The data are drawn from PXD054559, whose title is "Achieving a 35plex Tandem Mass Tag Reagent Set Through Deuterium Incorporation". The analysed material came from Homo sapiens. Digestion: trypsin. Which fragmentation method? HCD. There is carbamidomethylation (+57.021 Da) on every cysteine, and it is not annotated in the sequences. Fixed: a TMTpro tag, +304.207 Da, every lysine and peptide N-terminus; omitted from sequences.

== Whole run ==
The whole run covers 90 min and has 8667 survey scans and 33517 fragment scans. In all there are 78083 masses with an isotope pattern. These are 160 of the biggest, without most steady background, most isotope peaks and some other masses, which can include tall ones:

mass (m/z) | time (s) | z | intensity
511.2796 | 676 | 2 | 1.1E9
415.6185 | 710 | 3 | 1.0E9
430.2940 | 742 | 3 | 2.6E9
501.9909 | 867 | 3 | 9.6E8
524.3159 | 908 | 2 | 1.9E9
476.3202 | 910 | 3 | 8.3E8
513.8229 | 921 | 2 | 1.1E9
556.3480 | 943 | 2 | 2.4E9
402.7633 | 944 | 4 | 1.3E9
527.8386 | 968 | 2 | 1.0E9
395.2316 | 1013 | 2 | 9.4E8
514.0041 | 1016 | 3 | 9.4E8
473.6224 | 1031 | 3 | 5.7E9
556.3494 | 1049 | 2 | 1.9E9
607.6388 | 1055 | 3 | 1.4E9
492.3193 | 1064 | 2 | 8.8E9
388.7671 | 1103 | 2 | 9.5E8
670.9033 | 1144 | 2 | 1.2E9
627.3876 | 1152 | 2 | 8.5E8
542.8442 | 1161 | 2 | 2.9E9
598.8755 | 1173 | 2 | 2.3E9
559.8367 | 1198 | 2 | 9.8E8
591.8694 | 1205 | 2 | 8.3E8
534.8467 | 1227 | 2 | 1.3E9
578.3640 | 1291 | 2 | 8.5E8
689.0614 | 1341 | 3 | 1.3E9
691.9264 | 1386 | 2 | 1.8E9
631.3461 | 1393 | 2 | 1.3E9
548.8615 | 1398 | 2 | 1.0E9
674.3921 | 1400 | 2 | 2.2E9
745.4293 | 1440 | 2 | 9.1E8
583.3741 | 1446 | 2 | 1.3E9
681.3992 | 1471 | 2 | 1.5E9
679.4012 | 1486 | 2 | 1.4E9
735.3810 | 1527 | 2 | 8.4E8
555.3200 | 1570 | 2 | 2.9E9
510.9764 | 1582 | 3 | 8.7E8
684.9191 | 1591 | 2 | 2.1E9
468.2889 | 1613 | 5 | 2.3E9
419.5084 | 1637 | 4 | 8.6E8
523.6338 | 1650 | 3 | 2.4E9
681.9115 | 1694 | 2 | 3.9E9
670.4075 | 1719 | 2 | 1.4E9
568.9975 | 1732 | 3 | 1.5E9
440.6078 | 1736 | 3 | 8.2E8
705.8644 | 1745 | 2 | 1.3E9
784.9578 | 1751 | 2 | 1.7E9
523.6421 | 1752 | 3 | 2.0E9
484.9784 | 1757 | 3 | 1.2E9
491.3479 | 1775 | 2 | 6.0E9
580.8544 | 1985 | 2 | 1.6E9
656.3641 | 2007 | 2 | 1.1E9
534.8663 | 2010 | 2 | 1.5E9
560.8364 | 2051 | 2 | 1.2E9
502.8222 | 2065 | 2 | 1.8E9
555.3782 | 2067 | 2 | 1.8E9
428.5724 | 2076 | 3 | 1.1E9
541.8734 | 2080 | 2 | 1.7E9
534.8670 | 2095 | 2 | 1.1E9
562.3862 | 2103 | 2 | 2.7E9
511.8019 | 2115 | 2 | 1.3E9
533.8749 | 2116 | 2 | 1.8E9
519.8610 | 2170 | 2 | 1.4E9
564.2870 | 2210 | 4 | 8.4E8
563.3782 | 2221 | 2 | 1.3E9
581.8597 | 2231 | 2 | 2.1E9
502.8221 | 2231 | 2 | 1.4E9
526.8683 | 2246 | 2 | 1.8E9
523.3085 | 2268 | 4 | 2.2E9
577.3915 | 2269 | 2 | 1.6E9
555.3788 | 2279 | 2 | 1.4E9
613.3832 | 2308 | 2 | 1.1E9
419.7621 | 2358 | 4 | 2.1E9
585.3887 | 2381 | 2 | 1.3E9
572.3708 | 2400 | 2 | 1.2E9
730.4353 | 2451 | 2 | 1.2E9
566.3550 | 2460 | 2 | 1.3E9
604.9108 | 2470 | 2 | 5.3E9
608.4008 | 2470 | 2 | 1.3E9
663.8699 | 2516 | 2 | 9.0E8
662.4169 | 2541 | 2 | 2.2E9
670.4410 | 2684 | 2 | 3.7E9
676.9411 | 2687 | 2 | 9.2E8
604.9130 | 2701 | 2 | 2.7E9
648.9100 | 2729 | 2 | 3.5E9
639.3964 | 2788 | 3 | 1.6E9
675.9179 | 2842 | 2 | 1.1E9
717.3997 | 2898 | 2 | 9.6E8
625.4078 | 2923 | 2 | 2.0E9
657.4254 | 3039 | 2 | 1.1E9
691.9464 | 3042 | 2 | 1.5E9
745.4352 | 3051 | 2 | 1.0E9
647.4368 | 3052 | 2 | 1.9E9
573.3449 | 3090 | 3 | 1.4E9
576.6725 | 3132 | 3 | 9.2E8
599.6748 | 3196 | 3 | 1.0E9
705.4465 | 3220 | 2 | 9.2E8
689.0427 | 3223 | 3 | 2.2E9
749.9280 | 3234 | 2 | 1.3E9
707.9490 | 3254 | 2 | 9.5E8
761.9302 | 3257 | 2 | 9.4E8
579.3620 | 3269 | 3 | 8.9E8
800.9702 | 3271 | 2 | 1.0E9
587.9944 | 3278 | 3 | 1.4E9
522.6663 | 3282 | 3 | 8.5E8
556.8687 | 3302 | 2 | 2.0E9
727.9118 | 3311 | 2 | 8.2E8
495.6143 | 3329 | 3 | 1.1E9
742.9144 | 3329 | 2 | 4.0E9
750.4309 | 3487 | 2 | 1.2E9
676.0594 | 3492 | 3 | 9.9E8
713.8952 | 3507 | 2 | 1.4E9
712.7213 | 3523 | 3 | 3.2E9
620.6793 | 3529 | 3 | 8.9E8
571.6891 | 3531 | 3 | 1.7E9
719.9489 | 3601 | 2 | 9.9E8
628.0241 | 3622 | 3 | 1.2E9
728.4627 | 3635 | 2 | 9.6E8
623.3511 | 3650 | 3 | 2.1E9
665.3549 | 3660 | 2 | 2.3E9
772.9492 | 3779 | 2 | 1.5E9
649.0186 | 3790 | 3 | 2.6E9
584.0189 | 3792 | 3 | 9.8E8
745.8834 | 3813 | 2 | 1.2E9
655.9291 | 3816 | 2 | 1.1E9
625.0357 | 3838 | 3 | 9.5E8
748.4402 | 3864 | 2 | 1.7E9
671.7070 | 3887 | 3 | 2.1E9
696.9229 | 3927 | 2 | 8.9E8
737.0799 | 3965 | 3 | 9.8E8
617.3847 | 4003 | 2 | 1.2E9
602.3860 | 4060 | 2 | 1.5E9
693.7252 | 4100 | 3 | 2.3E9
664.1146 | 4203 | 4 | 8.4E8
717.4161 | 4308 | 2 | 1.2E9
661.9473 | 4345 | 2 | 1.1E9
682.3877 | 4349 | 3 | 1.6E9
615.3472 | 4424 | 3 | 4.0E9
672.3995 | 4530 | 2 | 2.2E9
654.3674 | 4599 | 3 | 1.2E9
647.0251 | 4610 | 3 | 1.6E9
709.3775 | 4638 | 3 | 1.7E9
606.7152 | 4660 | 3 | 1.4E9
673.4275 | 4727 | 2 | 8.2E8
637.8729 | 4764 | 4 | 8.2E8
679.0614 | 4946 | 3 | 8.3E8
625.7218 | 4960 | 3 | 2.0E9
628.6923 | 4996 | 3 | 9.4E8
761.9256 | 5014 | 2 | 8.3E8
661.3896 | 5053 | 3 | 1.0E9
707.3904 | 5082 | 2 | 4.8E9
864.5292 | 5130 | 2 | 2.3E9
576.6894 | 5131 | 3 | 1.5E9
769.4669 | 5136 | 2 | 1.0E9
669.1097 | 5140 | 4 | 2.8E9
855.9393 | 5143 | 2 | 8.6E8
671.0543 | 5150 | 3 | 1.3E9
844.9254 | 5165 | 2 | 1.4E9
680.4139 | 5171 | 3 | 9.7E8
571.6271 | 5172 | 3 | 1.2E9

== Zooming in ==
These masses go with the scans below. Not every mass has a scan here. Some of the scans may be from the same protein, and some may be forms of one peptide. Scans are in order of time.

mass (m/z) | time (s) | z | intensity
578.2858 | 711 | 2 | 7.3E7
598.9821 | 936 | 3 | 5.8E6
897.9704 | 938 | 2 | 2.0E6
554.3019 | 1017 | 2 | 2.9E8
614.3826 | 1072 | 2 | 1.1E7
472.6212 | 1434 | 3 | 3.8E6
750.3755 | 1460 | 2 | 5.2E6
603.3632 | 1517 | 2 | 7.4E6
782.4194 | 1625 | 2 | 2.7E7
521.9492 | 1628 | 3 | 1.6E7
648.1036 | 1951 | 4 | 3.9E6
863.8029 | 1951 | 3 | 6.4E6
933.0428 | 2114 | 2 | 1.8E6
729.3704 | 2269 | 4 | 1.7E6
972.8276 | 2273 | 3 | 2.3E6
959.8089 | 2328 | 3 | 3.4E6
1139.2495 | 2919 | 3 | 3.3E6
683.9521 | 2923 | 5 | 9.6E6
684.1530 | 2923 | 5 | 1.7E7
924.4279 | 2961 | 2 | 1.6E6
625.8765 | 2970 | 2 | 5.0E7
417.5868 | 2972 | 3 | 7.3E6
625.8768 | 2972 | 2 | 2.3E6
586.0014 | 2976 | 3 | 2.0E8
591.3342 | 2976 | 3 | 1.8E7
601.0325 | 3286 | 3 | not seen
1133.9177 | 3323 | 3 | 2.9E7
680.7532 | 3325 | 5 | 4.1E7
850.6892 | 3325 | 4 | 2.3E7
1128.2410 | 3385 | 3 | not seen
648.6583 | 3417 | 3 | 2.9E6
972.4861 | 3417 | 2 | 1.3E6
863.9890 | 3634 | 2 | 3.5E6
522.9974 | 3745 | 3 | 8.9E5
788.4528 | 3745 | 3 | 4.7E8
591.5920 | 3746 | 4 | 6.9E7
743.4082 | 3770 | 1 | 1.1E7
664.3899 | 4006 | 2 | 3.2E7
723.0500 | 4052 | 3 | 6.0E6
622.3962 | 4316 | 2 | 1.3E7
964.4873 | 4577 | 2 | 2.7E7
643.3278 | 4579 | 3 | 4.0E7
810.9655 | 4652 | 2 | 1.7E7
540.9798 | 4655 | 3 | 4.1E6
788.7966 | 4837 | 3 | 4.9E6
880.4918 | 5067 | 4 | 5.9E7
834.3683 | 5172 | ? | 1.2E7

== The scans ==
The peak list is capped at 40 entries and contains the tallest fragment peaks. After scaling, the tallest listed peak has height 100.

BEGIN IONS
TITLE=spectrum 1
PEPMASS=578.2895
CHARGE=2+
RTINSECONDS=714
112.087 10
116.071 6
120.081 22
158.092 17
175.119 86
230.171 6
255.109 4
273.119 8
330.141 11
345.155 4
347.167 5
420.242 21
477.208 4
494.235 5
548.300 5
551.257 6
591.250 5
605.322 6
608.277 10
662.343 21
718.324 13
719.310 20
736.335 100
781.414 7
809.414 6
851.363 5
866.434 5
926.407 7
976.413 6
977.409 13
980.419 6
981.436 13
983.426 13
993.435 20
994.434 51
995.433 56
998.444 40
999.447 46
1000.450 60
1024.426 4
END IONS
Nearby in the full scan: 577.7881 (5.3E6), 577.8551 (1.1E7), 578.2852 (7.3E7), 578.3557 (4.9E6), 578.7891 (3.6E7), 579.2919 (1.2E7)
First choice: DQGGFGDR (confident)
From: Far upstream element-binding protein 2 (KHSRP, Q92945)
Peak labels:
* 112.09 = imm R-NH3
* 120.08 = imm F
* 158.09 = y1-NH3
* 175.12 = y1
* 273.12 = y2-NH3
* 330.14 = y3-NH3
* 347.17 = y3
* 420.24 = b1
* 477.21 = y4-NH3
* 494.24 = y4
* 548.30 = b2
* 551.26 = y5
* 591.25 = y6-NH3
* 605.32 = b3
* 608.28 = y6
* 662.34 = b4
* 718.32 = y7-H2O
* 719.31 = y7-NH3
* 736.34 = y7
* 781.41 = a5
* 809.41 = b5
* 866.43 = b6

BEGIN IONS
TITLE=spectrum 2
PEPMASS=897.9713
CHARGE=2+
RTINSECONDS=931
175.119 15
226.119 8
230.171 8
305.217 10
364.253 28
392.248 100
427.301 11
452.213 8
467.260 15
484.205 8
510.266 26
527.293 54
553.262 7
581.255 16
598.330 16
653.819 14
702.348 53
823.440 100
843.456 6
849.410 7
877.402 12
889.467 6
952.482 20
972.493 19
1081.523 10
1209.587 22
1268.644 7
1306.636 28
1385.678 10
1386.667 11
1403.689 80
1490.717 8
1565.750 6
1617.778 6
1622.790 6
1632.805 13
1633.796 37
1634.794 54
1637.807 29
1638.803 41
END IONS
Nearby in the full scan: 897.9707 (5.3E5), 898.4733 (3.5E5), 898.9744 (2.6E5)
First choice: SPPGAEEPQAPPASR (confident)
From: Reticulophagy regulator 3 (RETREG3, Q86VR2)
Peak labels:
* 175.12 = y1
* 226.12 = int(PQ)
* 305.22 = tag ion
* 364.25 = a1
* 392.25 = b1
* 452.21 = int(PPGAE)
* 484.21 = int(EEPQ)
* 510.27 = y5-NH3
* 527.29 = y5
* 581.26 = int(PPGAEE)
* 598.33 = y6
* 653.82 = y13^2
* 702.35 = y14^2
* 823.44 = y8
* 843.46 = b6
* 952.48 = y9
* 972.49 = b7
* 1081.52 = y10
* 1209.59 = y12
* 1268.64 = b10
* 1306.64 = y13
* 1385.68 = y14-H2O
* 1386.67 = y14-NH3
* 1403.69 = y14

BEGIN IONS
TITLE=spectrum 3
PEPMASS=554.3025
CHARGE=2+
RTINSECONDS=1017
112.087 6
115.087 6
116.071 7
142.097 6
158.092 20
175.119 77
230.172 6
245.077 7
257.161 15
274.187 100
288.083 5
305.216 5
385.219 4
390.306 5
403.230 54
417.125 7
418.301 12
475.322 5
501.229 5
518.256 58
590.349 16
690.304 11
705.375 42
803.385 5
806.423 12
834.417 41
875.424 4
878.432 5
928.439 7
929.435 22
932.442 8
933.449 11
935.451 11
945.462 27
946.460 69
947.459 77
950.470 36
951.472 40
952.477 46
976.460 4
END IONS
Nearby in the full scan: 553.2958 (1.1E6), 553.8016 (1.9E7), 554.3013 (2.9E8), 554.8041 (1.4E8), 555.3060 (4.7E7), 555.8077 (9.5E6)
First choice: LGDDEVR (confident)
From: Caprin-1 (CAPRIN1, Q14444)
Peak labels:
* 112.09 = imm R-NH3
* 158.09 = y1-NH3
* 175.12 = y1
* 245.08 = int(DE)
* 257.16 = y2-NH3
* 274.19 = y2
* 288.08 = int(GDD)
* 305.22 = tag ion
* 385.22 = y3-H2O
* 390.31 = a1
* 403.23 = y3
* 417.13 = int(GDDE)
* 418.30 = b1
* 475.32 = b2
* 501.23 = y4-NH3
* 518.26 = y4
* 590.35 = b3
* 690.30 = y6
* 705.38 = b4
* 806.42 = a5
* 834.42 = b5

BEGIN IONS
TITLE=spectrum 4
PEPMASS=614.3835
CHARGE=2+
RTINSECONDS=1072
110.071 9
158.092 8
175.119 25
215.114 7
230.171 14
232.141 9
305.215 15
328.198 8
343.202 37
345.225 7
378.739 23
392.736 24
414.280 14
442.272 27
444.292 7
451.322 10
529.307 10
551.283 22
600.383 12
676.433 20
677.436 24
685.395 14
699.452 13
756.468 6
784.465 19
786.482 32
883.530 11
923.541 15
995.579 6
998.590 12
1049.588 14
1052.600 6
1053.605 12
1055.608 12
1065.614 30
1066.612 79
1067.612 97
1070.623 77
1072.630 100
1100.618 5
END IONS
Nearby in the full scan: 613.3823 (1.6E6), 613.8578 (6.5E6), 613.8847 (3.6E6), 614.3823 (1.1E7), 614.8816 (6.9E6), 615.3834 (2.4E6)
First choice: HSVGVVIGR (probable)
From: Far upstream element-binding protein 2 (KHSRP, Q92945)
Peak labels:
* 110.07 = imm H
* 158.09 = y1-NH3
* 175.12 = y1
* 215.11 = y2-NH3
* 232.14 = y2
* 305.22 = tag ion
* 328.20 = y3-NH3
* 343.20 = b4^2
* 345.23 = y3
* 392.74 = b5^2
* 414.28 = a1
* 442.27 = b1
* 444.29 = y4
* 529.31 = b2
* 600.38 = y6
* 685.40 = b4
* 699.45 = y7
* 756.47 = a5
* 784.47 = b5
* 786.48 = y8
* 883.53 = b6

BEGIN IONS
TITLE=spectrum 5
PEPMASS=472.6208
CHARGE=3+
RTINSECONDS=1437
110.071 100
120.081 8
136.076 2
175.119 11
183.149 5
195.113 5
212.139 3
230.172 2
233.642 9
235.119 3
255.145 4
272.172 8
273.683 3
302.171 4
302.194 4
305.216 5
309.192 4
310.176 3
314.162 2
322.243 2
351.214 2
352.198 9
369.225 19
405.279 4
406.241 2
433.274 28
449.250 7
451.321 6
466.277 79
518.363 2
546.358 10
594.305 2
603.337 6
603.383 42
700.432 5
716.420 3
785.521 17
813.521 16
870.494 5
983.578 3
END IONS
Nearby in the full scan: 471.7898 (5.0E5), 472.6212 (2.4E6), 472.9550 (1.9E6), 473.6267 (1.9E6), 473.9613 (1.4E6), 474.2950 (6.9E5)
First choice: QLGPIHPPPR (confident)
From: Far upstream element-binding protein 2 (KHSRP, Q92945)
Peak labels:
* 110.07 = imm H
* 175.12 = y1
* 195.11 = int(PP)
* 233.64 = y4^2
* 235.12 = int(HP)
* 255.15 = y2-NH3
* 272.17 = y2
* 302.17 = y5^2
* 305.22 = tag ion
* 351.21 = y3-H2O
* 352.20 = y3-NH3
* 369.23 = y3
* 405.28 = a1
* 433.27 = b1
* 449.25 = y4-NH3
* 466.28 = y4
* 518.36 = a2
* 546.36 = b2
* 603.34 = y5
* 603.38 = b3
* 700.43 = b4
* 716.42 = y6
* 785.52 = a5
* 813.52 = b5
* 870.49 = y8
* 983.58 = y9

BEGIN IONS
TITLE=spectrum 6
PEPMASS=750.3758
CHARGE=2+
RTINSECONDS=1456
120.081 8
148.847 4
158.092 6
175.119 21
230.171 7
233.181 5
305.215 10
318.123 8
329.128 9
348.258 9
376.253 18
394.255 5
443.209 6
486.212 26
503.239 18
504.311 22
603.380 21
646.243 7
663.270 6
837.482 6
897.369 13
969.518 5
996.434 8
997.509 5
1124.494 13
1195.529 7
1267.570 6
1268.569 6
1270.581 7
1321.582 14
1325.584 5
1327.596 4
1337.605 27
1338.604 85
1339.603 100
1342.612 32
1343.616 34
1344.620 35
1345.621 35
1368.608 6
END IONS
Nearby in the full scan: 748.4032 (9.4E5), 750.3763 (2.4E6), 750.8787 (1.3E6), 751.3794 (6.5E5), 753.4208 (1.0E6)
First choice: AQVFSCPACR (confident)
From: E3 ubiquitin-protein ligase UHRF1 (UHRF1, Q96T88) (or a close relative)
Peak labels:
* 120.08 = imm F
* 158.09 = y1-NH3
* 175.12 = y1
* 305.22 = tag ion
* 318.12 = y2-NH3
* 329.13 = int(CPA)
* 348.26 = a1
* 376.25 = b1
* 486.21 = y4-NH3
* 503.24 = y4
* 504.31 = b2
* 603.38 = b3
* 646.24 = y5-NH3
* 663.27 = y5
* 837.48 = b5
* 897.37 = y7
* 969.52 = a6
* 996.43 = y8
* 997.51 = b6
* 1124.49 = y9

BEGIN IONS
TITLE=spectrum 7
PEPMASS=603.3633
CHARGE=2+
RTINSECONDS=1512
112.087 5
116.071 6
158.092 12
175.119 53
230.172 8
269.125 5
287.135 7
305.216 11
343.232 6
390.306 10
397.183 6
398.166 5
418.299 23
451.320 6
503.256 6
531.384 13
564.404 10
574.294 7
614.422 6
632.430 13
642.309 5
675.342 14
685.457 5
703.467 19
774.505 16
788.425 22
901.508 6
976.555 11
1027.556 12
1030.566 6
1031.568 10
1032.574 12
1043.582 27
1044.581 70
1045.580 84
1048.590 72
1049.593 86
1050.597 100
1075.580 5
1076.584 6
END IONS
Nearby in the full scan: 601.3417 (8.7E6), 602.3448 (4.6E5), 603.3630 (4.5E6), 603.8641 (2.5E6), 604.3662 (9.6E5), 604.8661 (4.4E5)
First choice: LITAAQER (confident)
From: Vacuolar fusion protein MON1 homolog B (MON1B, Q7L1V2)
Peak labels:
* 112.09 = imm R-NH3
* 158.09 = y1-NH3
* 175.12 = y1
* 287.14 = y2-NH3
* 305.22 = tag ion
* 390.31 = a1
* 418.30 = b1
* 503.26 = y4
* 531.38 = b2
* 574.29 = y5
* 614.42 = b3-H2O
* 632.43 = b3
* 675.34 = y6
* 685.46 = b4-H2O
* 703.47 = b4
* 774.51 = b5
* 788.43 = y7

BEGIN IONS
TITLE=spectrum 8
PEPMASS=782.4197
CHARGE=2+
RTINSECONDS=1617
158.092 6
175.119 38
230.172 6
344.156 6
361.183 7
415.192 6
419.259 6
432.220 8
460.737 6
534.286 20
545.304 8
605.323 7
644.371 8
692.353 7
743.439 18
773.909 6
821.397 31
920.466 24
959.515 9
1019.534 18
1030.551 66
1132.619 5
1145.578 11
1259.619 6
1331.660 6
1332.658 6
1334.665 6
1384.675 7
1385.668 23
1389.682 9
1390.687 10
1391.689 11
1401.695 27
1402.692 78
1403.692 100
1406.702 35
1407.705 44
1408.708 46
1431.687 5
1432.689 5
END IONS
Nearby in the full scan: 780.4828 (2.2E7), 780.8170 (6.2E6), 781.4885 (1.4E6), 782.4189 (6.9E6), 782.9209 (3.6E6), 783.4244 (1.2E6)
First choice: NDASEVVLAGER (confident)
From: E3 ubiquitin-protein ligase UHRF1 (UHRF1, Q96T88)
Peak labels:
* 158.09 = y1-NH3
* 175.12 = y1
* 344.16 = y3-NH3
* 361.18 = y3
* 415.19 = y4-NH3
* 419.26 = b1
* 432.22 = y4
* 534.29 = b2
* 545.30 = y5
* 605.32 = b3
* 644.37 = y6
* 692.35 = b4
* 743.44 = y7
* 773.91 = precursor-NH3^2
* 821.40 = b5
* 920.47 = b6
* 959.52 = y9
* 1019.53 = b7
* 1030.55 = y10
* 1132.62 = b8
* 1145.58 = y11

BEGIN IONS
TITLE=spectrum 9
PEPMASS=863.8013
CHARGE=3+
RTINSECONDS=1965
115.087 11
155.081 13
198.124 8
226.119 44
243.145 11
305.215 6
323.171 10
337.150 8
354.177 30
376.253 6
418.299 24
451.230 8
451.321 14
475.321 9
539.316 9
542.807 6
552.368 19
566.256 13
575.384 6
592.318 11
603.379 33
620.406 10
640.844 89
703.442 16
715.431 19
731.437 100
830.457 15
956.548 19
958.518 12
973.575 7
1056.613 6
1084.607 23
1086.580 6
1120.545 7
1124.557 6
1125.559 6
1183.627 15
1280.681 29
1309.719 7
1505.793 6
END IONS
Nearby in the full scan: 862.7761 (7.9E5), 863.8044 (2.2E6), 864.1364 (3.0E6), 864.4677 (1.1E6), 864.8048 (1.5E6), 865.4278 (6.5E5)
First choice: IGQQPQQPGAPPQQDYTK (confident)
From: Far upstream element-binding protein 2 (KHSRP, Q92945)
Peak labels:
* 155.08 = int(PG)
* 198.12 = int(QP-CO)
* 226.12 = int(QP)
* 305.22 = tag ion
* 323.17 = int(PPQ)
* 354.18 = int(QQP)
* 418.30 = b1
* 451.23 = int(PQQP)
* 451.32 = y1
* 475.32 = b2
* 552.37 = y2
* 566.26 = int(PPQQD)
* 575.38 = a3
* 592.32 = y7^2
* 603.38 = b3
* 640.84 = y8^2
* 703.44 = a4
* 715.43 = y3
* 731.44 = b4
* 830.46 = y4
* 956.55 = b6
* 958.52 = y5
* 1056.61 = a7
* 1084.61 = b7
* 1086.58 = y6
* 1183.63 = y7
* 1280.68 = y8
* 1309.72 = b10
* 1505.79 = y11

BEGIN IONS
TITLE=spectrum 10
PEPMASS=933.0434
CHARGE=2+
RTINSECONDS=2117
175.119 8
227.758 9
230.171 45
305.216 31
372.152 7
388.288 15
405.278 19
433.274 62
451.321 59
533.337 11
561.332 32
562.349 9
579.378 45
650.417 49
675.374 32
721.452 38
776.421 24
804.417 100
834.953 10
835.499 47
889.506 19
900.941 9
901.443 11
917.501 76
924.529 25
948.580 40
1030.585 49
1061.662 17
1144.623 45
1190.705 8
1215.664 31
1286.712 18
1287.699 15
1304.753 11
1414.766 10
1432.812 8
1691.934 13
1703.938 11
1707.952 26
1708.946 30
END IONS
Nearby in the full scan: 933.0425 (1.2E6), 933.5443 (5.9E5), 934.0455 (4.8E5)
First choice: QQNEILNAAQK (confident)
From: Centrosomal protein of 290 kDa (CEP290, O15078)
Peak labels:
* 305.22 = tag ion
* 372.15 = int(QNE)
* 405.28 = a1
* 433.27 = b1
* 451.32 = y1
* 533.34 = a2
* 561.33 = b2
* 562.35 = y2-NH3
* 579.38 = y2
* 650.42 = y3
* 675.37 = b3
* 721.45 = y4
* 776.42 = a4
* 804.42 = b4
* 835.50 = y5
* 889.51 = a5
* 917.50 = b5
* 924.53 = precursor-NH3^2
* 948.58 = y6
* 1030.59 = b6
* 1061.66 = y7
* 1144.62 = b7
* 1190.71 = y8
* 1215.66 = b8
* 1286.71 = b9
* 1304.75 = y9
* 1414.77 = b10
* 1432.81 = y10

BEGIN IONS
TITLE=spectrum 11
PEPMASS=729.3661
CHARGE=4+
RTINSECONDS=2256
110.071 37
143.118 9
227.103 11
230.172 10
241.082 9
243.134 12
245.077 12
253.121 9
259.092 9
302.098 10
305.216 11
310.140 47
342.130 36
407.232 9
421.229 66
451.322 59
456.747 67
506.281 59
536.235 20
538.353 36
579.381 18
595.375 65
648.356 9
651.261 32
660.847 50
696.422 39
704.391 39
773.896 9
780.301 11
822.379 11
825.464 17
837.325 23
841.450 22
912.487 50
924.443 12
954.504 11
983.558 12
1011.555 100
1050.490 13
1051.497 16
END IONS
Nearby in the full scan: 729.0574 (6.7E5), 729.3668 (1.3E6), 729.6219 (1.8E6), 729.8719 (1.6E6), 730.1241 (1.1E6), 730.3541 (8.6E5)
First choice: EGGGVHAVPPDPEDEGLEETGSK (probable)
From: Vacuolar fusion protein MON1 homolog B (MON1B, Q7L1V2)
Peak labels:
* 110.07 = imm H
* 227.10 = int(PE)
* 241.08 = int(EE-H2O)
* 243.13 = int(LE)
* 245.08 = int(ED)
* 259.09 = int(EE)
* 302.10 = int(DEG)
* 305.22 = tag ion
* 310.14 = int(PPD)
* 342.13 = int(DPE)
* 421.23 = b6^2
* 451.32 = y1
* 456.75 = b7^2
* 506.28 = b8^2
* 536.24 = int(PPDPE)
* 538.35 = y2
* 595.38 = y3
* 651.26 = int(PPDPED)
* 660.85 = b11^2
* 696.42 = y4
* 704.39 = b5
* 773.90 = b13^2
* 825.46 = y5
* 841.45 = b6
* 912.49 = b7
* 924.44 = b16^2
* 954.50 = y6
* 983.56 = a8
* 1011.56 = b8

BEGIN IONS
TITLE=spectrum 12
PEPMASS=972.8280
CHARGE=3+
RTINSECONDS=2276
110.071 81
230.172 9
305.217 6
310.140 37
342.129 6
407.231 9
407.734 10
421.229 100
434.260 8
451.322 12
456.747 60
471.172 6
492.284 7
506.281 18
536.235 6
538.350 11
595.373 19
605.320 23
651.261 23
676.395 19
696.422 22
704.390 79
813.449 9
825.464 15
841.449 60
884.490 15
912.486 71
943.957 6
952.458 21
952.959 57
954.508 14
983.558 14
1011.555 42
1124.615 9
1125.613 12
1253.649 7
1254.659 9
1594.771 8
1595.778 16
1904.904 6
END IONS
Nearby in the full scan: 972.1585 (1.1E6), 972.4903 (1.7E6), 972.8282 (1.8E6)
First choice: EGGGVHAVPPDPEDEGLEETGSK selected as M+2 (confident)
From: Vacuolar fusion protein MON1 homolog B (MON1B, Q7L1V2)
Peak labels:
* 110.07 = imm H
* 305.22 = tag ion
* 310.14 = int(PPD)
* 342.13 = int(DPE)
* 421.23 = b6^2
* 434.26 = b1
* 451.32 = y1
* 456.75 = b7^2
* 471.17 = int(PEDE)
* 506.28 = b8^2
* 536.24 = int(PPDPE)
* 538.35 = y2
* 595.37 = y3
* 605.32 = b4
* 651.26 = int(PPDPED)
* 676.40 = a5
* 696.42 = y4
* 704.39 = b5
* 813.45 = a6
* 825.46 = y5
* 841.45 = b6
* 884.49 = a7
* 912.49 = b7
* 952.46 = y15^2
* 952.96 = y15^2 13C
* 954.51 = y6
* 983.56 = a8
* 1011.56 = b8
* 1124.62 = y8
* 1125.61 = y8 13C
* 1253.65 = y9
* 1254.66 = y9 13C
* 1594.77 = y12
* 1595.78 = y12 13C

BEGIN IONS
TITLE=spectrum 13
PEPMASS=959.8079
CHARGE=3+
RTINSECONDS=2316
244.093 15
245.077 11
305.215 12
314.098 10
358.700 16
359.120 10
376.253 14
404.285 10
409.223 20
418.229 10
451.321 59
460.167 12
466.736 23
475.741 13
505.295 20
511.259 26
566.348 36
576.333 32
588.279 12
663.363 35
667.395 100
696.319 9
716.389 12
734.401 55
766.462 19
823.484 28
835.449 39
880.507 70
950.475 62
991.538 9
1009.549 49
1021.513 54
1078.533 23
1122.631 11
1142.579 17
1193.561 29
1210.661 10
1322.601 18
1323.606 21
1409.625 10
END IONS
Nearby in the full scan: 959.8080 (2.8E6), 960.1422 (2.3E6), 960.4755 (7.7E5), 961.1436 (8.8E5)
First choice: AEASATDAGDESATSSIEGGVTDK (confident)
From: Peroxynitrite isomerase THAP4 (THAP4, Q8WY91)
Peak labels:
* 244.09 = int(DAG)
* 245.08 = int(DE)
* 305.22 = tag ion
* 359.12 = int(DAGD)
* 376.25 = b1
* 451.32 = y1
* 505.30 = b2
* 566.35 = y2
* 576.33 = b3
* 663.36 = b4
* 667.40 = y3
* 716.39 = b5-H2O
* 734.40 = b5
* 766.46 = y4
* 823.48 = y5
* 835.45 = b6
* 880.51 = y6
* 950.48 = b7
* 991.54 = y7-H2O
* 1009.55 = y7
* 1021.51 = b8
* 1078.53 = b9
* 1122.63 = y8
* 1193.56 = b10
* 1322.60 = b11
* 1323.61 = b11 13C
* 1409.63 = b12

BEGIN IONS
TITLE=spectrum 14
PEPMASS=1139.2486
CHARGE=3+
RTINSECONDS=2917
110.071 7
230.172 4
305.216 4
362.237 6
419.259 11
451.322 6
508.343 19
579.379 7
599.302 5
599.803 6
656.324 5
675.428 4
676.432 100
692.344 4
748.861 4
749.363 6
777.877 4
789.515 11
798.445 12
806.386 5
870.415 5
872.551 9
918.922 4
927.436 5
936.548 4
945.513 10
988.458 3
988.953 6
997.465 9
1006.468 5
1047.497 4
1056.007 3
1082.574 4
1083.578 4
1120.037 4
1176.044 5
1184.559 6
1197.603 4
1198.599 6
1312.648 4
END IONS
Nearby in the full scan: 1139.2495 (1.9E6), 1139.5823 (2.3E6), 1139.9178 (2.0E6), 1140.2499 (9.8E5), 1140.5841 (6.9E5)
First choice: GGPPGQFHDNANGGQNGTVQEIM(ox)IPAGK (confident)
From: Far upstream element-binding protein 2 (KHSRP, Q92945)
Peak labels:
* 110.07 = imm H
* 305.22 = tag ion
* 362.24 = b1
* 419.26 = b2
* 451.32 = y1
* 508.34 = y2
* 579.38 = y3
* 599.30 = b9^2
* 599.80 = b9^2 13C
* 656.32 = b10^2
* 676.43 = y4
* 748.86 = b12^2
* 749.36 = b12^2 13C
* 789.52 = y5
* 798.45 = b6
* 872.55 = y6-CH4SO
* 936.55 = y6
* 945.51 = b7
* 997.47 = b18-NH3^2
* 1082.57 = b8
* 1083.58 = b8 13C
* 1197.60 = b9
* 1198.60 = b9 13C

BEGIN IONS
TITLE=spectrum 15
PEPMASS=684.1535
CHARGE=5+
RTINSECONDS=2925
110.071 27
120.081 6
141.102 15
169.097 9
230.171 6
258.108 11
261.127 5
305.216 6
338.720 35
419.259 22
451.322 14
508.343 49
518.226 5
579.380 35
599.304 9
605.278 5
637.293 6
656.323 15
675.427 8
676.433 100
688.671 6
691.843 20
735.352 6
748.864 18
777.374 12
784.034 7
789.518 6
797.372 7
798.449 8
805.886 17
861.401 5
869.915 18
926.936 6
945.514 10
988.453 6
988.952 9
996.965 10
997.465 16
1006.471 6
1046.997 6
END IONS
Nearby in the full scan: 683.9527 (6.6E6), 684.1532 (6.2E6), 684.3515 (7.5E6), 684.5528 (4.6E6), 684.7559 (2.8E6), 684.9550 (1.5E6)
First choice: GGPPGQFHDNANGGQNGTVQEIM(ox)IPAGK selected as M+1 (probable); else GGPPGQFHDNANGGQN(deam)GTVQEIM(ox)IPAGK (unlikely)
From: Far upstream element-binding protein 2 (KHSRP, Q92945)
Peak labels under the best match:
* 110.07 = imm H
* 120.08 = imm F
* 141.10 = int(PA-CO)
* 169.10 = int(PA)
* 258.11 = int(QE)
* 261.13 = int(IM(ox))
* 305.22 = tag ion
* 338.72 = y4^2
* 419.26 = b2
* 451.32 = y1
* 508.34 = y2
* 518.23 = int(QEIM(ox))
* 579.38 = y3
* 599.30 = b9^2
* 656.32 = b10^2
* 676.43 = y4
* 691.84 = b11^2
* 748.86 = b12^2
* 777.37 = b13^2
* 789.52 = y5
* 797.37 = b14-NH3^2
* 798.45 = b6
* 805.89 = b14^2
* 861.40 = b15-NH3^2
* 869.92 = b15^2
* 926.94 = b16^2
* 945.51 = b7
* 996.97 = b18-H2O^2
* 997.47 = b18-NH3^2
* 1047.00 = b19-NH3^2

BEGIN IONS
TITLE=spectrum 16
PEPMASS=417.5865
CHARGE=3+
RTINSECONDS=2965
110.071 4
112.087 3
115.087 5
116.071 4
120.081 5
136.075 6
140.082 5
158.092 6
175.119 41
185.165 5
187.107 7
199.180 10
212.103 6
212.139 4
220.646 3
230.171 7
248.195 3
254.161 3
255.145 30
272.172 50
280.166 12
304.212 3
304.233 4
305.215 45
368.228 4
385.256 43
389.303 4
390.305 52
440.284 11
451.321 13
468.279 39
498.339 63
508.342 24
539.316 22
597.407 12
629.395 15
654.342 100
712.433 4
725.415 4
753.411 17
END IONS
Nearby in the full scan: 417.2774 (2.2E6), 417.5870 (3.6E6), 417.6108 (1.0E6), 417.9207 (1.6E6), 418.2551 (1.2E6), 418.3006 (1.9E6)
First choice: YADVIIPR (confident)
From: Uridine-cytidine kinase 1 (UCK1, Q9HA47) (or a close relative)
Peak labels:
* 112.09 = imm R-NH3
* 136.08 = imm Y
* 158.09 = y1-NH3
* 175.12 = y1
* 254.16 = y2-H2O
* 255.15 = y2-NH3
* 272.17 = y2
* 305.22 = tag ion
* 368.23 = y3-NH3
* 385.26 = y3
* 440.28 = a1
* 468.28 = b1
* 498.34 = y4
* 539.32 = b2
* 597.41 = y5
* 654.34 = b3
* 712.43 = y6
* 725.42 = a4
* 753.41 = b4

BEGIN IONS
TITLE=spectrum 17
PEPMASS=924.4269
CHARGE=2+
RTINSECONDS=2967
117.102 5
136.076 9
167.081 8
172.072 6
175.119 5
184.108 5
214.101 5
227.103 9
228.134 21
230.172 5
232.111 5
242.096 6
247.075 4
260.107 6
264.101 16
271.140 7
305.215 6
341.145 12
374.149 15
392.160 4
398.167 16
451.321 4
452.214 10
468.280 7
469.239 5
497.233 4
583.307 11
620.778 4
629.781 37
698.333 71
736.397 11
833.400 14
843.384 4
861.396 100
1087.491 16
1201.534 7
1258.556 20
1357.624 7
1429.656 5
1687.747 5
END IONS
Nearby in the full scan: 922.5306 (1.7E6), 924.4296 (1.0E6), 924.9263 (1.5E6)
First choice: YDDYPENGVVQMN (confident)
From: E3 ubiquitin-protein ligase UHRF1 (UHRF1, Q96T88)
Peak labels:
* 136.08 = imm Y
* 172.07 = int(NG)
* 227.10 = int(PE)
* 228.13 = int(VQ)
* 232.11 = int(QM-CO)
* 247.08 = y2-NH3
* 260.11 = int(QM)
* 264.10 = y2
* 271.14 = int(NGV)
* 305.22 = tag ion
* 341.15 = int(PEN)
* 374.15 = y3-H2O
* 392.16 = y3
* 398.17 = int(PENG)
* 468.28 = b1
* 497.23 = int(PENGV)
* 583.31 = b2
* 698.33 = b3
* 833.40 = a4
* 843.38 = b4-H2O
* 861.40 = b4
* 1087.49 = b6
* 1201.53 = b7
* 1258.56 = b8
* 1357.62 = b9

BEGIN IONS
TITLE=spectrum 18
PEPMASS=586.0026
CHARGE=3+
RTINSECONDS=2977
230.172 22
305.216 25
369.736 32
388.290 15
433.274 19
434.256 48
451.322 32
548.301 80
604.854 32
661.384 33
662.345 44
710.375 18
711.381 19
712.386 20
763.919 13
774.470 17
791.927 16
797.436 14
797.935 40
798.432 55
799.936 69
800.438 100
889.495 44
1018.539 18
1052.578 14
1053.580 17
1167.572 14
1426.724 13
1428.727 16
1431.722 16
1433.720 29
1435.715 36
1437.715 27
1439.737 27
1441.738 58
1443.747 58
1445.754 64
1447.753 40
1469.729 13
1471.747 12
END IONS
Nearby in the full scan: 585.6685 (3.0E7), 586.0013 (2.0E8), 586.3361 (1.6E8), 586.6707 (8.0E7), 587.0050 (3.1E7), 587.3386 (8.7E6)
First choice: QDILDEMRK (confident)
From: Protein enabled homolog (ENAH, Q8N8S7)
Peak labels:
* 305.22 = tag ion
* 369.74 = y3^2
* 433.27 = b1
* 434.26 = y4^2
* 451.32 = y1
* 548.30 = b2
* 604.85 = y7^2
* 661.38 = b3
* 774.47 = b4
* 889.50 = b5
* 1018.54 = b6

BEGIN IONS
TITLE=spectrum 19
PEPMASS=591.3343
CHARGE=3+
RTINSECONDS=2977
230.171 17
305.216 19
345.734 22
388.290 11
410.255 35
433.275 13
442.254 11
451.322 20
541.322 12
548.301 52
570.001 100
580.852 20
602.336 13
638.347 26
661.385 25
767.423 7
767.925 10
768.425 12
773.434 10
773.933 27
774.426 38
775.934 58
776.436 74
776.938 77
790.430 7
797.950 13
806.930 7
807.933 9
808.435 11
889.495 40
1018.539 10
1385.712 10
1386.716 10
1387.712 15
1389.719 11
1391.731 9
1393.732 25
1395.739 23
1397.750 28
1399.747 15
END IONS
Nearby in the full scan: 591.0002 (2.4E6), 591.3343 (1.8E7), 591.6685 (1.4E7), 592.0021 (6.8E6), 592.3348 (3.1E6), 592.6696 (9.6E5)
Compared with scan 18, the neutral mass is about 16.00 Da heavier. Shared peaks include that scan's b1, b2, b3, b5, b6 and y1. Moved by the same mass, divided by the ion's charge: that scan's y4^2 to 442.25.
First choice: QDILDEM(ox)RK (confident)
From: Protein enabled homolog (ENAH, Q8N8S7)
Peak labels:
* 305.22 = tag ion
* 410.26 = y4-CH4SO^2
* 433.28 = b1
* 442.25 = y4^2
* 451.32 = y1
* 548.30 = b2
* 570.00 = precursor-CH4SO^3
* 661.39 = b3
* 889.50 = b5
* 1018.54 = b6

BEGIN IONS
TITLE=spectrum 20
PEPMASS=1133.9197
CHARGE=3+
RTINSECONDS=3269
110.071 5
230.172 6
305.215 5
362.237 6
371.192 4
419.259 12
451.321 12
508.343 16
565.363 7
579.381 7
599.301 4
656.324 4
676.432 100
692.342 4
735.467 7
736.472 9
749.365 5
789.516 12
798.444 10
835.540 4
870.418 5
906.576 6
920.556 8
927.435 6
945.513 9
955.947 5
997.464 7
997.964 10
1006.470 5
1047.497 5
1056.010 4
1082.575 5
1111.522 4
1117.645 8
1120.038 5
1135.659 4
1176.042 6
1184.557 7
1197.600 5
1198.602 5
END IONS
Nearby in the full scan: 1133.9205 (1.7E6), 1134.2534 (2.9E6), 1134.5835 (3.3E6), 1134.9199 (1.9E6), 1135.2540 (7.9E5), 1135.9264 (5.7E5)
Compared with scan 14, this peptide measures about 15.99 Da lighter. Recurring here: scan 14's b9, b9^2, b10^2, y1, y2, y3, y4 and y5. Shifted by that mass: that scan's y6 to 920.56.
First choice: GGPPGQFHDNANGGQNGTVQEIMIPAGK (probable)
From: Far upstream element-binding protein 2 (KHSRP, Q92945)
Peak labels:
* 110.07 = imm H
* 305.22 = tag ion
* 362.24 = b1
* 371.19 = int(QEI)
* 419.26 = b2
* 451.32 = y1
* 508.34 = y2
* 579.38 = y3
* 599.30 = b9^2
* 656.32 = b10^2
* 676.43 = y4
* 789.52 = y5
* 798.44 = b6
* 920.56 = y6
* 945.51 = b7
* 997.46 = b18-NH3^2
* 997.96 = b18-NH3^2 13C
* 1082.58 = b8
* 1197.60 = b9
* 1198.60 = b9 13C

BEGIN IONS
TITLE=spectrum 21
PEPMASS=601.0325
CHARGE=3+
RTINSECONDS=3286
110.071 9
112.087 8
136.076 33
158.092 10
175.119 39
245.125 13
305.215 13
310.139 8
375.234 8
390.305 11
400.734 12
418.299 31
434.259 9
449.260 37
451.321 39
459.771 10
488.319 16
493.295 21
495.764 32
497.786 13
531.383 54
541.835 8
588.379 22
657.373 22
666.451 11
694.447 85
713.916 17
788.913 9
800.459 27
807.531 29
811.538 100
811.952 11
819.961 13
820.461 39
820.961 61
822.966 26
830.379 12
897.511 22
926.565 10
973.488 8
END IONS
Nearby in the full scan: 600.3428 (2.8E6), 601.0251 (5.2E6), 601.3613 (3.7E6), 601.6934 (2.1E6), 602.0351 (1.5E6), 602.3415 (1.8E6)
First choice: IIYIPPPDHK (confident)
From: ATPase family gene 2 protein homolog B (AFG2B, Q9BVQ7)
Peak labels:
* 110.07 = imm H
* 136.08 = imm Y
* 305.22 = tag ion
* 310.14 = int(PPD)
* 390.31 = a1
* 400.73 = y4^2
* 418.30 = b1
* 449.26 = y5^2
* 451.32 = y1
* 497.79 = y6^2
* 531.38 = b2
* 588.38 = y2
* 666.45 = a3
* 694.45 = b3
* 800.46 = y4
* 807.53 = b4
* 897.51 = y5

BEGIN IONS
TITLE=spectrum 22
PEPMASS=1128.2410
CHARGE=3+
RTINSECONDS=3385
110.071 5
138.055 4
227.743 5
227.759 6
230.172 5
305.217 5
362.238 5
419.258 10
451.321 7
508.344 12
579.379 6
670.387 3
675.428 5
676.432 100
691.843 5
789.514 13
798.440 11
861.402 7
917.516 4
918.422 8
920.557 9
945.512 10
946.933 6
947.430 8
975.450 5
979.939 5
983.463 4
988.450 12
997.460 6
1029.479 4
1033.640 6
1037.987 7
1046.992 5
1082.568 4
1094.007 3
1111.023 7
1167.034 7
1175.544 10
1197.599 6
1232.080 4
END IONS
First choice: GGPPGQFHDNAN(-nh3)GGQNGTVQEIMIPAGK (possible); else GGPPGQFHDNANGGQ(-nh3)NGTVQEIMIPAGK (unlikely)
From: Far upstream element-binding protein 2 (KHSRP, Q92945), if the peptide is right
Peak labels under the best match:
* 110.07 = imm H
* 305.22 = tag ion
* 362.24 = b1
* 419.26 = b2
* 451.32 = y1
* 508.34 = y2
* 579.38 = y3
* 670.39 = b5
* 676.43 = y4
* 691.84 = b11^2
* 789.51 = y5
* 798.44 = b6
* 861.40 = b15^2
* 917.52 = a7
* 918.42 = b16^2
* 920.56 = y6
* 945.51 = b7
* 946.93 = b17^2
* 947.43 = b17^2 13C
* 988.45 = b18-H2O^2
* 997.46 = b18^2
* 1033.64 = y7
* 1037.99 = b19-H2O^2
* 1046.99 = b19^2
* 1082.57 = b8
* 1111.02 = b20^2
* 1167.03 = b21-NH3^2
* 1175.54 = b21^2
* 1197.60 = b9
* 1232.08 = b22^2

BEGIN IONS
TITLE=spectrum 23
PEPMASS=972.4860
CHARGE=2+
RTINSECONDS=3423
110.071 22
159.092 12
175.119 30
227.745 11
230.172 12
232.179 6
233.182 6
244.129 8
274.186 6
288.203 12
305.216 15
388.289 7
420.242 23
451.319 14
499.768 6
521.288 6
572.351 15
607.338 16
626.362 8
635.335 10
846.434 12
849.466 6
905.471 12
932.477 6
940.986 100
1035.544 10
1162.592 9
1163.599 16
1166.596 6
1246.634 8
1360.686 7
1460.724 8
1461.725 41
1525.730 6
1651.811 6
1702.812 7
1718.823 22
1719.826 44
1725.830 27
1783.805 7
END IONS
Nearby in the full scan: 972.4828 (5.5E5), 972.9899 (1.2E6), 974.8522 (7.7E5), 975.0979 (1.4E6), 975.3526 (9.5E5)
First choice: DTNM(ox)GAWFEAQVVR (confident)
From: E3 ubiquitin-protein ligase UHRF1 (UHRF1, Q96T88)
Peak labels:
* 159.09 = imm W
* 175.12 = y1
* 274.19 = y2
* 305.22 = tag ion
* 420.24 = b1
* 521.29 = b2
* 572.35 = y5
* 607.34 = a3
* 635.34 = b3
* 1162.59 = y10
* 1460.72 = y13-CH4SO

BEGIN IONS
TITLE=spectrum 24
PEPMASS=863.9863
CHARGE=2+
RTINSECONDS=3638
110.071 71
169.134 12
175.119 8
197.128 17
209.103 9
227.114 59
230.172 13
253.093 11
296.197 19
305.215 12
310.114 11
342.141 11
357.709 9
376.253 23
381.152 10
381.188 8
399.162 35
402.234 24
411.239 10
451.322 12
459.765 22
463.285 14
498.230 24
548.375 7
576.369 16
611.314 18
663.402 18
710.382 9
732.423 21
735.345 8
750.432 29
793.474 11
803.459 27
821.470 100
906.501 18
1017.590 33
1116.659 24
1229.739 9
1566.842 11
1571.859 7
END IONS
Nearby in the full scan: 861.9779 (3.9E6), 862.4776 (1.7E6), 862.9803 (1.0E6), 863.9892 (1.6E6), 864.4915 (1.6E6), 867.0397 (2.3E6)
First choice: ASLSSAPVVLVGDHA (confident)
From: MAP kinase-interacting serine/threonine-protein kinase 2 (MKNK2, Q9HBH9)
Peak labels:
* 110.07 = imm H
* 169.13 = int(PV-CO)
* 197.13 = int(PV)
* 209.10 = y2-H2O
* 227.11 = y2
* 253.09 = int(DH)
* 296.20 = int(PVV)
* 305.22 = tag ion
* 310.11 = int(GDH)
* 342.14 = y3
* 376.25 = b1
* 381.15 = y4-H2O
* 399.16 = y4
* 463.29 = b2
* 498.23 = y5
* 548.38 = a3
* 576.37 = b3
* 611.31 = y6
* 663.40 = b4
* 710.38 = y7
* 732.42 = b5-H2O
* 750.43 = b5
* 793.47 = a6
* 803.46 = b6-H2O
* 821.47 = b6
* 906.50 = y9
* 1017.59 = b8
* 1116.66 = b9
* 1229.74 = b10

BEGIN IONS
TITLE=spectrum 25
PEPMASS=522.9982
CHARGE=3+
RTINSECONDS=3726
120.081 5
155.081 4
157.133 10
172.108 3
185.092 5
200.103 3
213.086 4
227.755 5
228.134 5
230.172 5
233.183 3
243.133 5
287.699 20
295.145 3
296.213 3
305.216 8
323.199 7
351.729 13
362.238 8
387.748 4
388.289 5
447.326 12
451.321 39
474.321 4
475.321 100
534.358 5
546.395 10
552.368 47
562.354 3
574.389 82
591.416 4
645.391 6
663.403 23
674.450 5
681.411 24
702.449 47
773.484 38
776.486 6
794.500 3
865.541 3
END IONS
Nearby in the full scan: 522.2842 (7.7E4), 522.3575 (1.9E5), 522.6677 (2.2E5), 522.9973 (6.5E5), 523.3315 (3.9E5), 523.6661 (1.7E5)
First choice: GLVQALQTK selected as M+1 (likely); else RLQALETK (unlikely)
From: Fatty acid synthase (FASN, P49327), if the peptide is right
Peak labels under the best match:
* 172.11 = int(QA-CO)
* 200.10 = int(QA)
* 228.13 = int(VQ)
* 305.22 = tag ion
* 362.24 = b1
* 447.33 = a2
* 451.32 = y1
* 475.32 = b2
* 534.36 = y2-H2O
* 546.40 = a3
* 552.37 = y2
* 574.39 = b3
* 663.40 = y3-NH3
* 674.45 = a4
* 702.45 = b4
* 773.48 = b5
* 776.49 = y4-NH3

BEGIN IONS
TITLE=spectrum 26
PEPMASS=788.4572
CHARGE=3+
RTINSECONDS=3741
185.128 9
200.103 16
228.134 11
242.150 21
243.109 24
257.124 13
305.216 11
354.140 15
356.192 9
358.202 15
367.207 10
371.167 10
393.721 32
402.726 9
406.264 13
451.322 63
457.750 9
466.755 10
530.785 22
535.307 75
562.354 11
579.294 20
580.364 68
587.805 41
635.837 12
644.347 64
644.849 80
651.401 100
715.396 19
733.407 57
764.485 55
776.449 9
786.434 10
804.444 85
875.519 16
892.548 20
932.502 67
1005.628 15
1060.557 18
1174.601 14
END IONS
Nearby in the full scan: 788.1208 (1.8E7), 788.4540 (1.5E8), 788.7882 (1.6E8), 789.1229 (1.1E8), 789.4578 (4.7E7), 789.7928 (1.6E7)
First choice: TEPTAQQNLALQLAEK (confident)
From: Eukaryotic translation initiation factor 3 subunit C (EIF3C, Q99613) (or a close relative)
Peak labels:
* 185.13 = int(LA)
* 200.10 = int(AQ)
* 228.13 = int(NL)
* 242.15 = int(LQ)
* 243.11 = int(QN)
* 257.12 = int(QQ)
* 305.22 = tag ion
* 356.19 = int(QNL)
* 371.17 = int(QQN)
* 406.26 = b1
* 451.32 = y1
* 535.31 = b2
* 562.35 = y2-H2O
* 580.36 = y2
* 651.40 = y3
* 715.40 = b4-H2O
* 733.41 = b4
* 764.49 = y4
* 776.45 = a5
* 786.43 = b5-H2O
* 804.44 = b5
* 875.52 = y5-NH3
* 892.55 = y5
* 932.50 = b6
* 1005.63 = y6
* 1060.56 = b7
* 1174.60 = b8

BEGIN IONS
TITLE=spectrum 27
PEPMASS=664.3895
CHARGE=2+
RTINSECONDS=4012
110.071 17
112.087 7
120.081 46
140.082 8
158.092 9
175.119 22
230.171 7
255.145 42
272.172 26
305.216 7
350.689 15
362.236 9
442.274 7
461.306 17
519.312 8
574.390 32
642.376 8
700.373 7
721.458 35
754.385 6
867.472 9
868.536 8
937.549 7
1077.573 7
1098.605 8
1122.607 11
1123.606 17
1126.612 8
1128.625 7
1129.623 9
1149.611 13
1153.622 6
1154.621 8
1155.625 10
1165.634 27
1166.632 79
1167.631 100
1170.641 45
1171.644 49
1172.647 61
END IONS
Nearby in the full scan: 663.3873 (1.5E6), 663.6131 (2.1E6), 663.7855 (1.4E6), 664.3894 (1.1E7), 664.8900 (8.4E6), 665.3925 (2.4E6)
First choice: GVLFFSTPR (confident)
From: Anaphase-promoting complex subunit 2 (ANAPC2, Q9UJX6)
Peak labels:
* 112.09 = imm R-NH3
* 120.08 = imm F
* 158.09 = y1-NH3
* 175.12 = y1
* 255.15 = y2-NH3
* 272.17 = y2
* 305.22 = tag ion
* 362.24 = b1
* 461.31 = b2
* 574.39 = b3
* 721.46 = b4
* 754.39 = y6
* 867.47 = y7
* 868.54 = b5
* 937.55 = b6-H2O

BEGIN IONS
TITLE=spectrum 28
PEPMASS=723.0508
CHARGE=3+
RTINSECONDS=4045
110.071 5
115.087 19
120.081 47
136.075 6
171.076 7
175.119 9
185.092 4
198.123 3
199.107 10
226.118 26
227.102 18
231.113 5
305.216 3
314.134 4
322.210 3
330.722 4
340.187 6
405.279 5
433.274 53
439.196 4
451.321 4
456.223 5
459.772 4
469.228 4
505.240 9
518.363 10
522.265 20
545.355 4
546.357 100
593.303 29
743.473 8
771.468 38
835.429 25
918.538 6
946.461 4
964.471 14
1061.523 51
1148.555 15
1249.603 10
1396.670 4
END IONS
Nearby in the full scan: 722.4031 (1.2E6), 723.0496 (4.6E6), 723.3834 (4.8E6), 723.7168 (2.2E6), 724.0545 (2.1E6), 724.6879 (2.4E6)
First choice: QLPQFTSPELEAPYSR (confident)
From: Vacuolar fusion protein MON1 homolog B (MON1B, Q7L1V2)
Peak labels:
* 120.08 = imm F
* 136.08 = imm Y
* 175.12 = y1
* 185.09 = int(SP)
* 198.12 = int(PQ-CO)
* 199.11 = int(PE-CO)
* 226.12 = int(PQ)
* 227.10 = int(PE)
* 305.22 = tag ion
* 314.13 = int(SPE)
* 340.19 = int(PEL)
* 405.28 = a1
* 433.27 = b1
* 469.23 = int(PELE)
* 505.24 = y4-NH3
* 518.36 = a2
* 522.27 = y4
* 546.36 = b2
* 593.30 = y5
* 743.47 = a4
* 771.47 = b4
* 835.43 = y7
* 918.54 = b5
* 946.46 = y8-H2O
* 964.47 = y8
* 1061.52 = y9
* 1148.56 = y10
* 1249.60 = y11
* 1396.67 = y12

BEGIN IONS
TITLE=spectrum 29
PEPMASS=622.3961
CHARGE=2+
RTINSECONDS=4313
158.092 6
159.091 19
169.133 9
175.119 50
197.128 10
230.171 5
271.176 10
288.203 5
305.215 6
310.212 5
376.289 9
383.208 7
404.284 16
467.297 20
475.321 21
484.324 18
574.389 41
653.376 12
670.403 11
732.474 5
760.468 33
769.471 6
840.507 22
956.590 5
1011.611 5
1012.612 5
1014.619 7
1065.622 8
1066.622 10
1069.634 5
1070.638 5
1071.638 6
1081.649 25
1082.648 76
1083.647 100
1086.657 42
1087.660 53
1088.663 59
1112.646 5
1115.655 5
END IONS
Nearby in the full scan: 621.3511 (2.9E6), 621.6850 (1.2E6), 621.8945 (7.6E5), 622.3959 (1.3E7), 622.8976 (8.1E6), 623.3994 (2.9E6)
First choice: VAVWPVLR (confident)
From: ATPase family gene 2 protein homolog B (AFG2B, Q9BVQ7)
Peak labels:
* 158.09 = y1-NH3
* 159.09 = imm W
* 175.12 = y1
* 271.18 = y2-NH3
* 288.20 = y2
* 305.22 = tag ion
* 310.21 = int(PVL)
* 376.29 = a1
* 383.21 = int(VWP)
* 404.28 = b1
* 467.30 = y4-NH3
* 475.32 = b2
* 484.32 = y4
* 574.39 = b3
* 653.38 = y5-NH3
* 670.40 = y5
* 732.47 = a4
* 760.47 = b4
* 769.47 = y6
* 840.51 = y7
* 956.59 = b6

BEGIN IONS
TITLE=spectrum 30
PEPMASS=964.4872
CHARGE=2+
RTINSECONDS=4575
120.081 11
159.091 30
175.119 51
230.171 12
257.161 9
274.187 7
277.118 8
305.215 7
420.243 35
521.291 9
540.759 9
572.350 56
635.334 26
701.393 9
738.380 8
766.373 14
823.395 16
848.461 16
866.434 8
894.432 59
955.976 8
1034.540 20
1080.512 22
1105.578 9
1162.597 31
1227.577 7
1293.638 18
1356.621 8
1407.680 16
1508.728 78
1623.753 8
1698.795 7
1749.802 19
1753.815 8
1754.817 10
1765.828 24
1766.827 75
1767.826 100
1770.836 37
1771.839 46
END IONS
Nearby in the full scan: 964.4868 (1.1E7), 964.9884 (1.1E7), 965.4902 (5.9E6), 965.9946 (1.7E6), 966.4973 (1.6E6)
Compared with scan 23, this peptide measures about 16.00 Da lighter. Shared peaks include that scan's b1, b2, b3, y1, y2, y5 and y10.
First choice: DTNMGAWFEAQVVR (confident)
From: E3 ubiquitin-protein ligase UHRF1 (UHRF1, Q96T88)
Peak labels:
* 120.08 = imm F
* 159.09 = imm W
* 175.12 = y1
* 257.16 = y2-NH3
* 274.19 = y2
* 277.12 = int(FE)
* 305.22 = tag ion
* 420.24 = b1
* 521.29 = b2
* 572.35 = y5
* 635.33 = b3
* 701.39 = y6
* 738.38 = a4
* 766.37 = b4
* 823.40 = b5
* 848.46 = y7
* 866.43 = a6
* 894.43 = b6
* 955.98 = precursor-NH3^2
* 1034.54 = y8
* 1080.51 = b7
* 1105.58 = y9
* 1162.60 = y10
* 1227.58 = b8
* 1293.64 = y11
* 1356.62 = b9
* 1407.68 = y12
* 1508.73 = y13

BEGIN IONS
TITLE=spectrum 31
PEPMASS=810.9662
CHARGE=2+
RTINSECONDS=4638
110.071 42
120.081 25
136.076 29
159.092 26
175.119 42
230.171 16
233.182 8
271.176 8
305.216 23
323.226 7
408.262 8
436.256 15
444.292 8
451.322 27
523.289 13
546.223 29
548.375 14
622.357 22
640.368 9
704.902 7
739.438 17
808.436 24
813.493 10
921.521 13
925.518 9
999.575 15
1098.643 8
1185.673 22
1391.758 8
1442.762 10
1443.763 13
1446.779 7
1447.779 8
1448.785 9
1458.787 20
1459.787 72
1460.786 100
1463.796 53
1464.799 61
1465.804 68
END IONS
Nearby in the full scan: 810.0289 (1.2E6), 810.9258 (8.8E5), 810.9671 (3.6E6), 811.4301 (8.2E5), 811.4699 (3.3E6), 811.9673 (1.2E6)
First choice: MSVWLQQGVLR (confident)
From: Anaphase-promoting complex subunit 2 (ANAPC2, Q9UJX6)
Peak labels:
* 159.09 = imm W
* 175.12 = y1
* 271.18 = y2-NH3
* 305.22 = tag ion
* 408.26 = a1
* 436.26 = b1
* 444.29 = y4
* 523.29 = b2
* 622.36 = b3
* 808.44 = b4
* 813.49 = y7
* 921.52 = b5
* 999.58 = y8
* 1098.64 = y9
* 1185.67 = y10

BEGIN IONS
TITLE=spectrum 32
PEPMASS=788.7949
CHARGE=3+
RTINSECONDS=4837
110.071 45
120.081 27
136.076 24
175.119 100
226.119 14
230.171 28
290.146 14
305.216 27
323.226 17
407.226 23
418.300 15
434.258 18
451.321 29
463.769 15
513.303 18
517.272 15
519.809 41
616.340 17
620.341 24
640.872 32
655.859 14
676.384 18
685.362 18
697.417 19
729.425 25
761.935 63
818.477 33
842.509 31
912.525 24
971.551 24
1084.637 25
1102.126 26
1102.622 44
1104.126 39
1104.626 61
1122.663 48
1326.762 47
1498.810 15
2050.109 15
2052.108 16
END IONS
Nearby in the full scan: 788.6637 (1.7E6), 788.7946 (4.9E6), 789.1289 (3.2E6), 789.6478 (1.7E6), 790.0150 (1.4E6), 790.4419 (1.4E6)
First choice: EKGDLELEIIVLNDR (confident)
From: Outer dense fiber protein 2 (ODF2, Q5BJF6)
Peak labels:
* 175.12 = y1
* 290.15 = y2
* 305.22 = tag ion
* 434.26 = b1
* 517.27 = y4
* 519.81 = b4^2
* 616.34 = y5
* 640.87 = b6^2
* 697.42 = b7^2
* 729.43 = y6
* 761.94 = b8^2
* 818.48 = b9^2
* 842.51 = y7
* 971.55 = y8
* 1084.64 = y9
* 1326.76 = y11
* 1498.81 = y13

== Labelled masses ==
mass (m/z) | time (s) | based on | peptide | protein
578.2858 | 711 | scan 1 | DQGGFGDR | KHSRP
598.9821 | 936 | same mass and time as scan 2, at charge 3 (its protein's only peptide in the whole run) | SPPGAEEPQAPPASR | RETREG3 (rests on one peptide)
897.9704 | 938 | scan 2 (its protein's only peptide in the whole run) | SPPGAEEPQAPPASR | RETREG3 (rests on one peptide)
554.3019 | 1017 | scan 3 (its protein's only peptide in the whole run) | LGDDEVR | CAPRIN1 (rests on one peptide)
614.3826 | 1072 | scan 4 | HSVGVVIGR | KHSRP
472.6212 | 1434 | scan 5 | QLGPIHPPPR | KHSRP
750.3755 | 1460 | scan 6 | AQVFSCPACR | UHRF1 (or a close relative)
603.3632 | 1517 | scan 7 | LITAAQER | MON1B
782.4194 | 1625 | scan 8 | NDASEVVLAGER | UHRF1
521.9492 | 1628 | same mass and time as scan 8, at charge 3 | NDASEVVLAGER | UHRF1
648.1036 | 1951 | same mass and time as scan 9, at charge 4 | IGQQPQQPGAPPQQDYTK | KHSRP
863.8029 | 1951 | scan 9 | IGQQPQQPGAPPQQDYTK | KHSRP
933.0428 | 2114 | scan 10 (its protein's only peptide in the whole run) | QQNEILNAAQK | CEP290 (rests on one peptide)
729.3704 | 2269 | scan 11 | EGGGVHAVPPDPEDEGLEETGSK | MON1B
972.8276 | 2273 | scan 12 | EGGGVHAVPPDPEDEGLEETGSK selected as M+2 | MON1B
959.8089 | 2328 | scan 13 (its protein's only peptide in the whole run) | AEASATDAGDESATSSIEGGVTDK | THAP4 (rests on one peptide)
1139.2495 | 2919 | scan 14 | GGPPGQFHDNANGGQNGTVQEIM(ox)IPAGK | KHSRP
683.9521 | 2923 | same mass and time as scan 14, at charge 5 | GGPPGQFHDNANGGQNGTVQEIM(ox)IPAGK | KHSRP
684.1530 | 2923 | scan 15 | GGPPGQFHDNANGGQNGTVQEIM(ox)IPAGK selected as M+1 | KHSRP
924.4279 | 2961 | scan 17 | YDDYPENGVVQMN | UHRF1
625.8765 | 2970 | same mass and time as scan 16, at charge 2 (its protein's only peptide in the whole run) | YADVIIPR | UCK1 (or a close relative) (rests on one peptide)
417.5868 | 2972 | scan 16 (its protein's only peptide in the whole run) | YADVIIPR | UCK1 (or a close relative) (rests on one peptide)
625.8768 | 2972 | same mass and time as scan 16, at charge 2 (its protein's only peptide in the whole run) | YADVIIPR | UCK1 (or a close relative) (rests on one peptide)
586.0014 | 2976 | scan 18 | QDILDEMRK | ENAH
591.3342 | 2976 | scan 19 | QDILDEM(ox)RK | ENAH
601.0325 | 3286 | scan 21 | IIYIPPPDHK | AFG2B
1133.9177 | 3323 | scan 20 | GGPPGQFHDNANGGQNGTVQEIMIPAGK | KHSRP
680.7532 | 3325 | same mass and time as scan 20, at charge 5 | GGPPGQFHDNANGGQNGTVQEIMIPAGK | KHSRP
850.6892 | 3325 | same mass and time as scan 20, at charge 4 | GGPPGQFHDNANGGQNGTVQEIMIPAGK | KHSRP
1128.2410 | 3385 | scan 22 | GGPPGQFHDNAN(-nh3)GGQNGTVQEIMIPAGK (only a guess) | KHSRP, if the peptide is right
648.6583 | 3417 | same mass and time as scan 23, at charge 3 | DTNM(ox)GAWFEAQVVR | UHRF1
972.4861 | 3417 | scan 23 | DTNM(ox)GAWFEAQVVR | UHRF1
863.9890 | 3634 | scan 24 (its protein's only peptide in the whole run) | ASLSSAPVVLVGDHA | MKNK2 (rests on one peptide)
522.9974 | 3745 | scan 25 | GLVQALQTK selected as M+1 (uncertain) | FASN, if the peptide is right
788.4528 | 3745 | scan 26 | TEPTAQQNLALQLAEK | EIF3C (or a close relative)
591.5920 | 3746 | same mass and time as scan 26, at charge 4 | TEPTAQQNLALQLAEK | EIF3C (or a close relative)
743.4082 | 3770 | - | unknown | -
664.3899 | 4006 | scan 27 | GVLFFSTPR | ANAPC2
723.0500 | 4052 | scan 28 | QLPQFTSPELEAPYSR | MON1B
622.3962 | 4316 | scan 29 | VAVWPVLR | AFG2B
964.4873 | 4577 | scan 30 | DTNMGAWFEAQVVR | UHRF1
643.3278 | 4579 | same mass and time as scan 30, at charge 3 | DTNMGAWFEAQVVR | UHRF1
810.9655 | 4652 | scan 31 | MSVWLQQGVLR | ANAPC2
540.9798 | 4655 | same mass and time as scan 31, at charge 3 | MSVWLQQGVLR | ANAPC2
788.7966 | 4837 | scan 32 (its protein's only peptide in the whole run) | EKGDLELEIIVLNDR | ODF2 (rests on one peptide)
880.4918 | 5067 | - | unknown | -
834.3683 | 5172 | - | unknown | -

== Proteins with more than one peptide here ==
- Scans 1, 4, 5, 9, 14, 15 and 20: 5 peptides of Far upstream element-binding protein 2 (KHSRP, Q92945). These scans cover residues 133-142, 217-244, 307-314, 332-340 and 629-646 of its 711 residues. Scan 22 may belong here too.
- Scans 6, 8, 17, 23 and 30: 4 peptides of E3 ubiquitin-protein ligase UHRF1 (UHRF1, Q96T88). These scans cover residues 145-158, 188-200, 365-376 and 754-763 of its 793 residues. 1 of the peptides could also come from a close relative.
- Scans 7, 11, 12 and 28: 3 peptides of Vacuolar fusion protein MON1 homolog B (MON1B, Q7L1V2). These scans cover residues 30-52, 284-291 and 426-441 of its 547 residues.
- Scans 21 and 29: 2 peptides of ATPase family gene 2 protein homolog B (AFG2B, Q9BVQ7). These scans cover residues 110-117 and 647-656 of its 753 residues.
- Scans 27 and 31: 2 peptides of Anaphase-promoting complex subunit 2 (ANAPC2, Q9UJX6). These scans cover residues 159-167 and 696-706 of its 822 residues.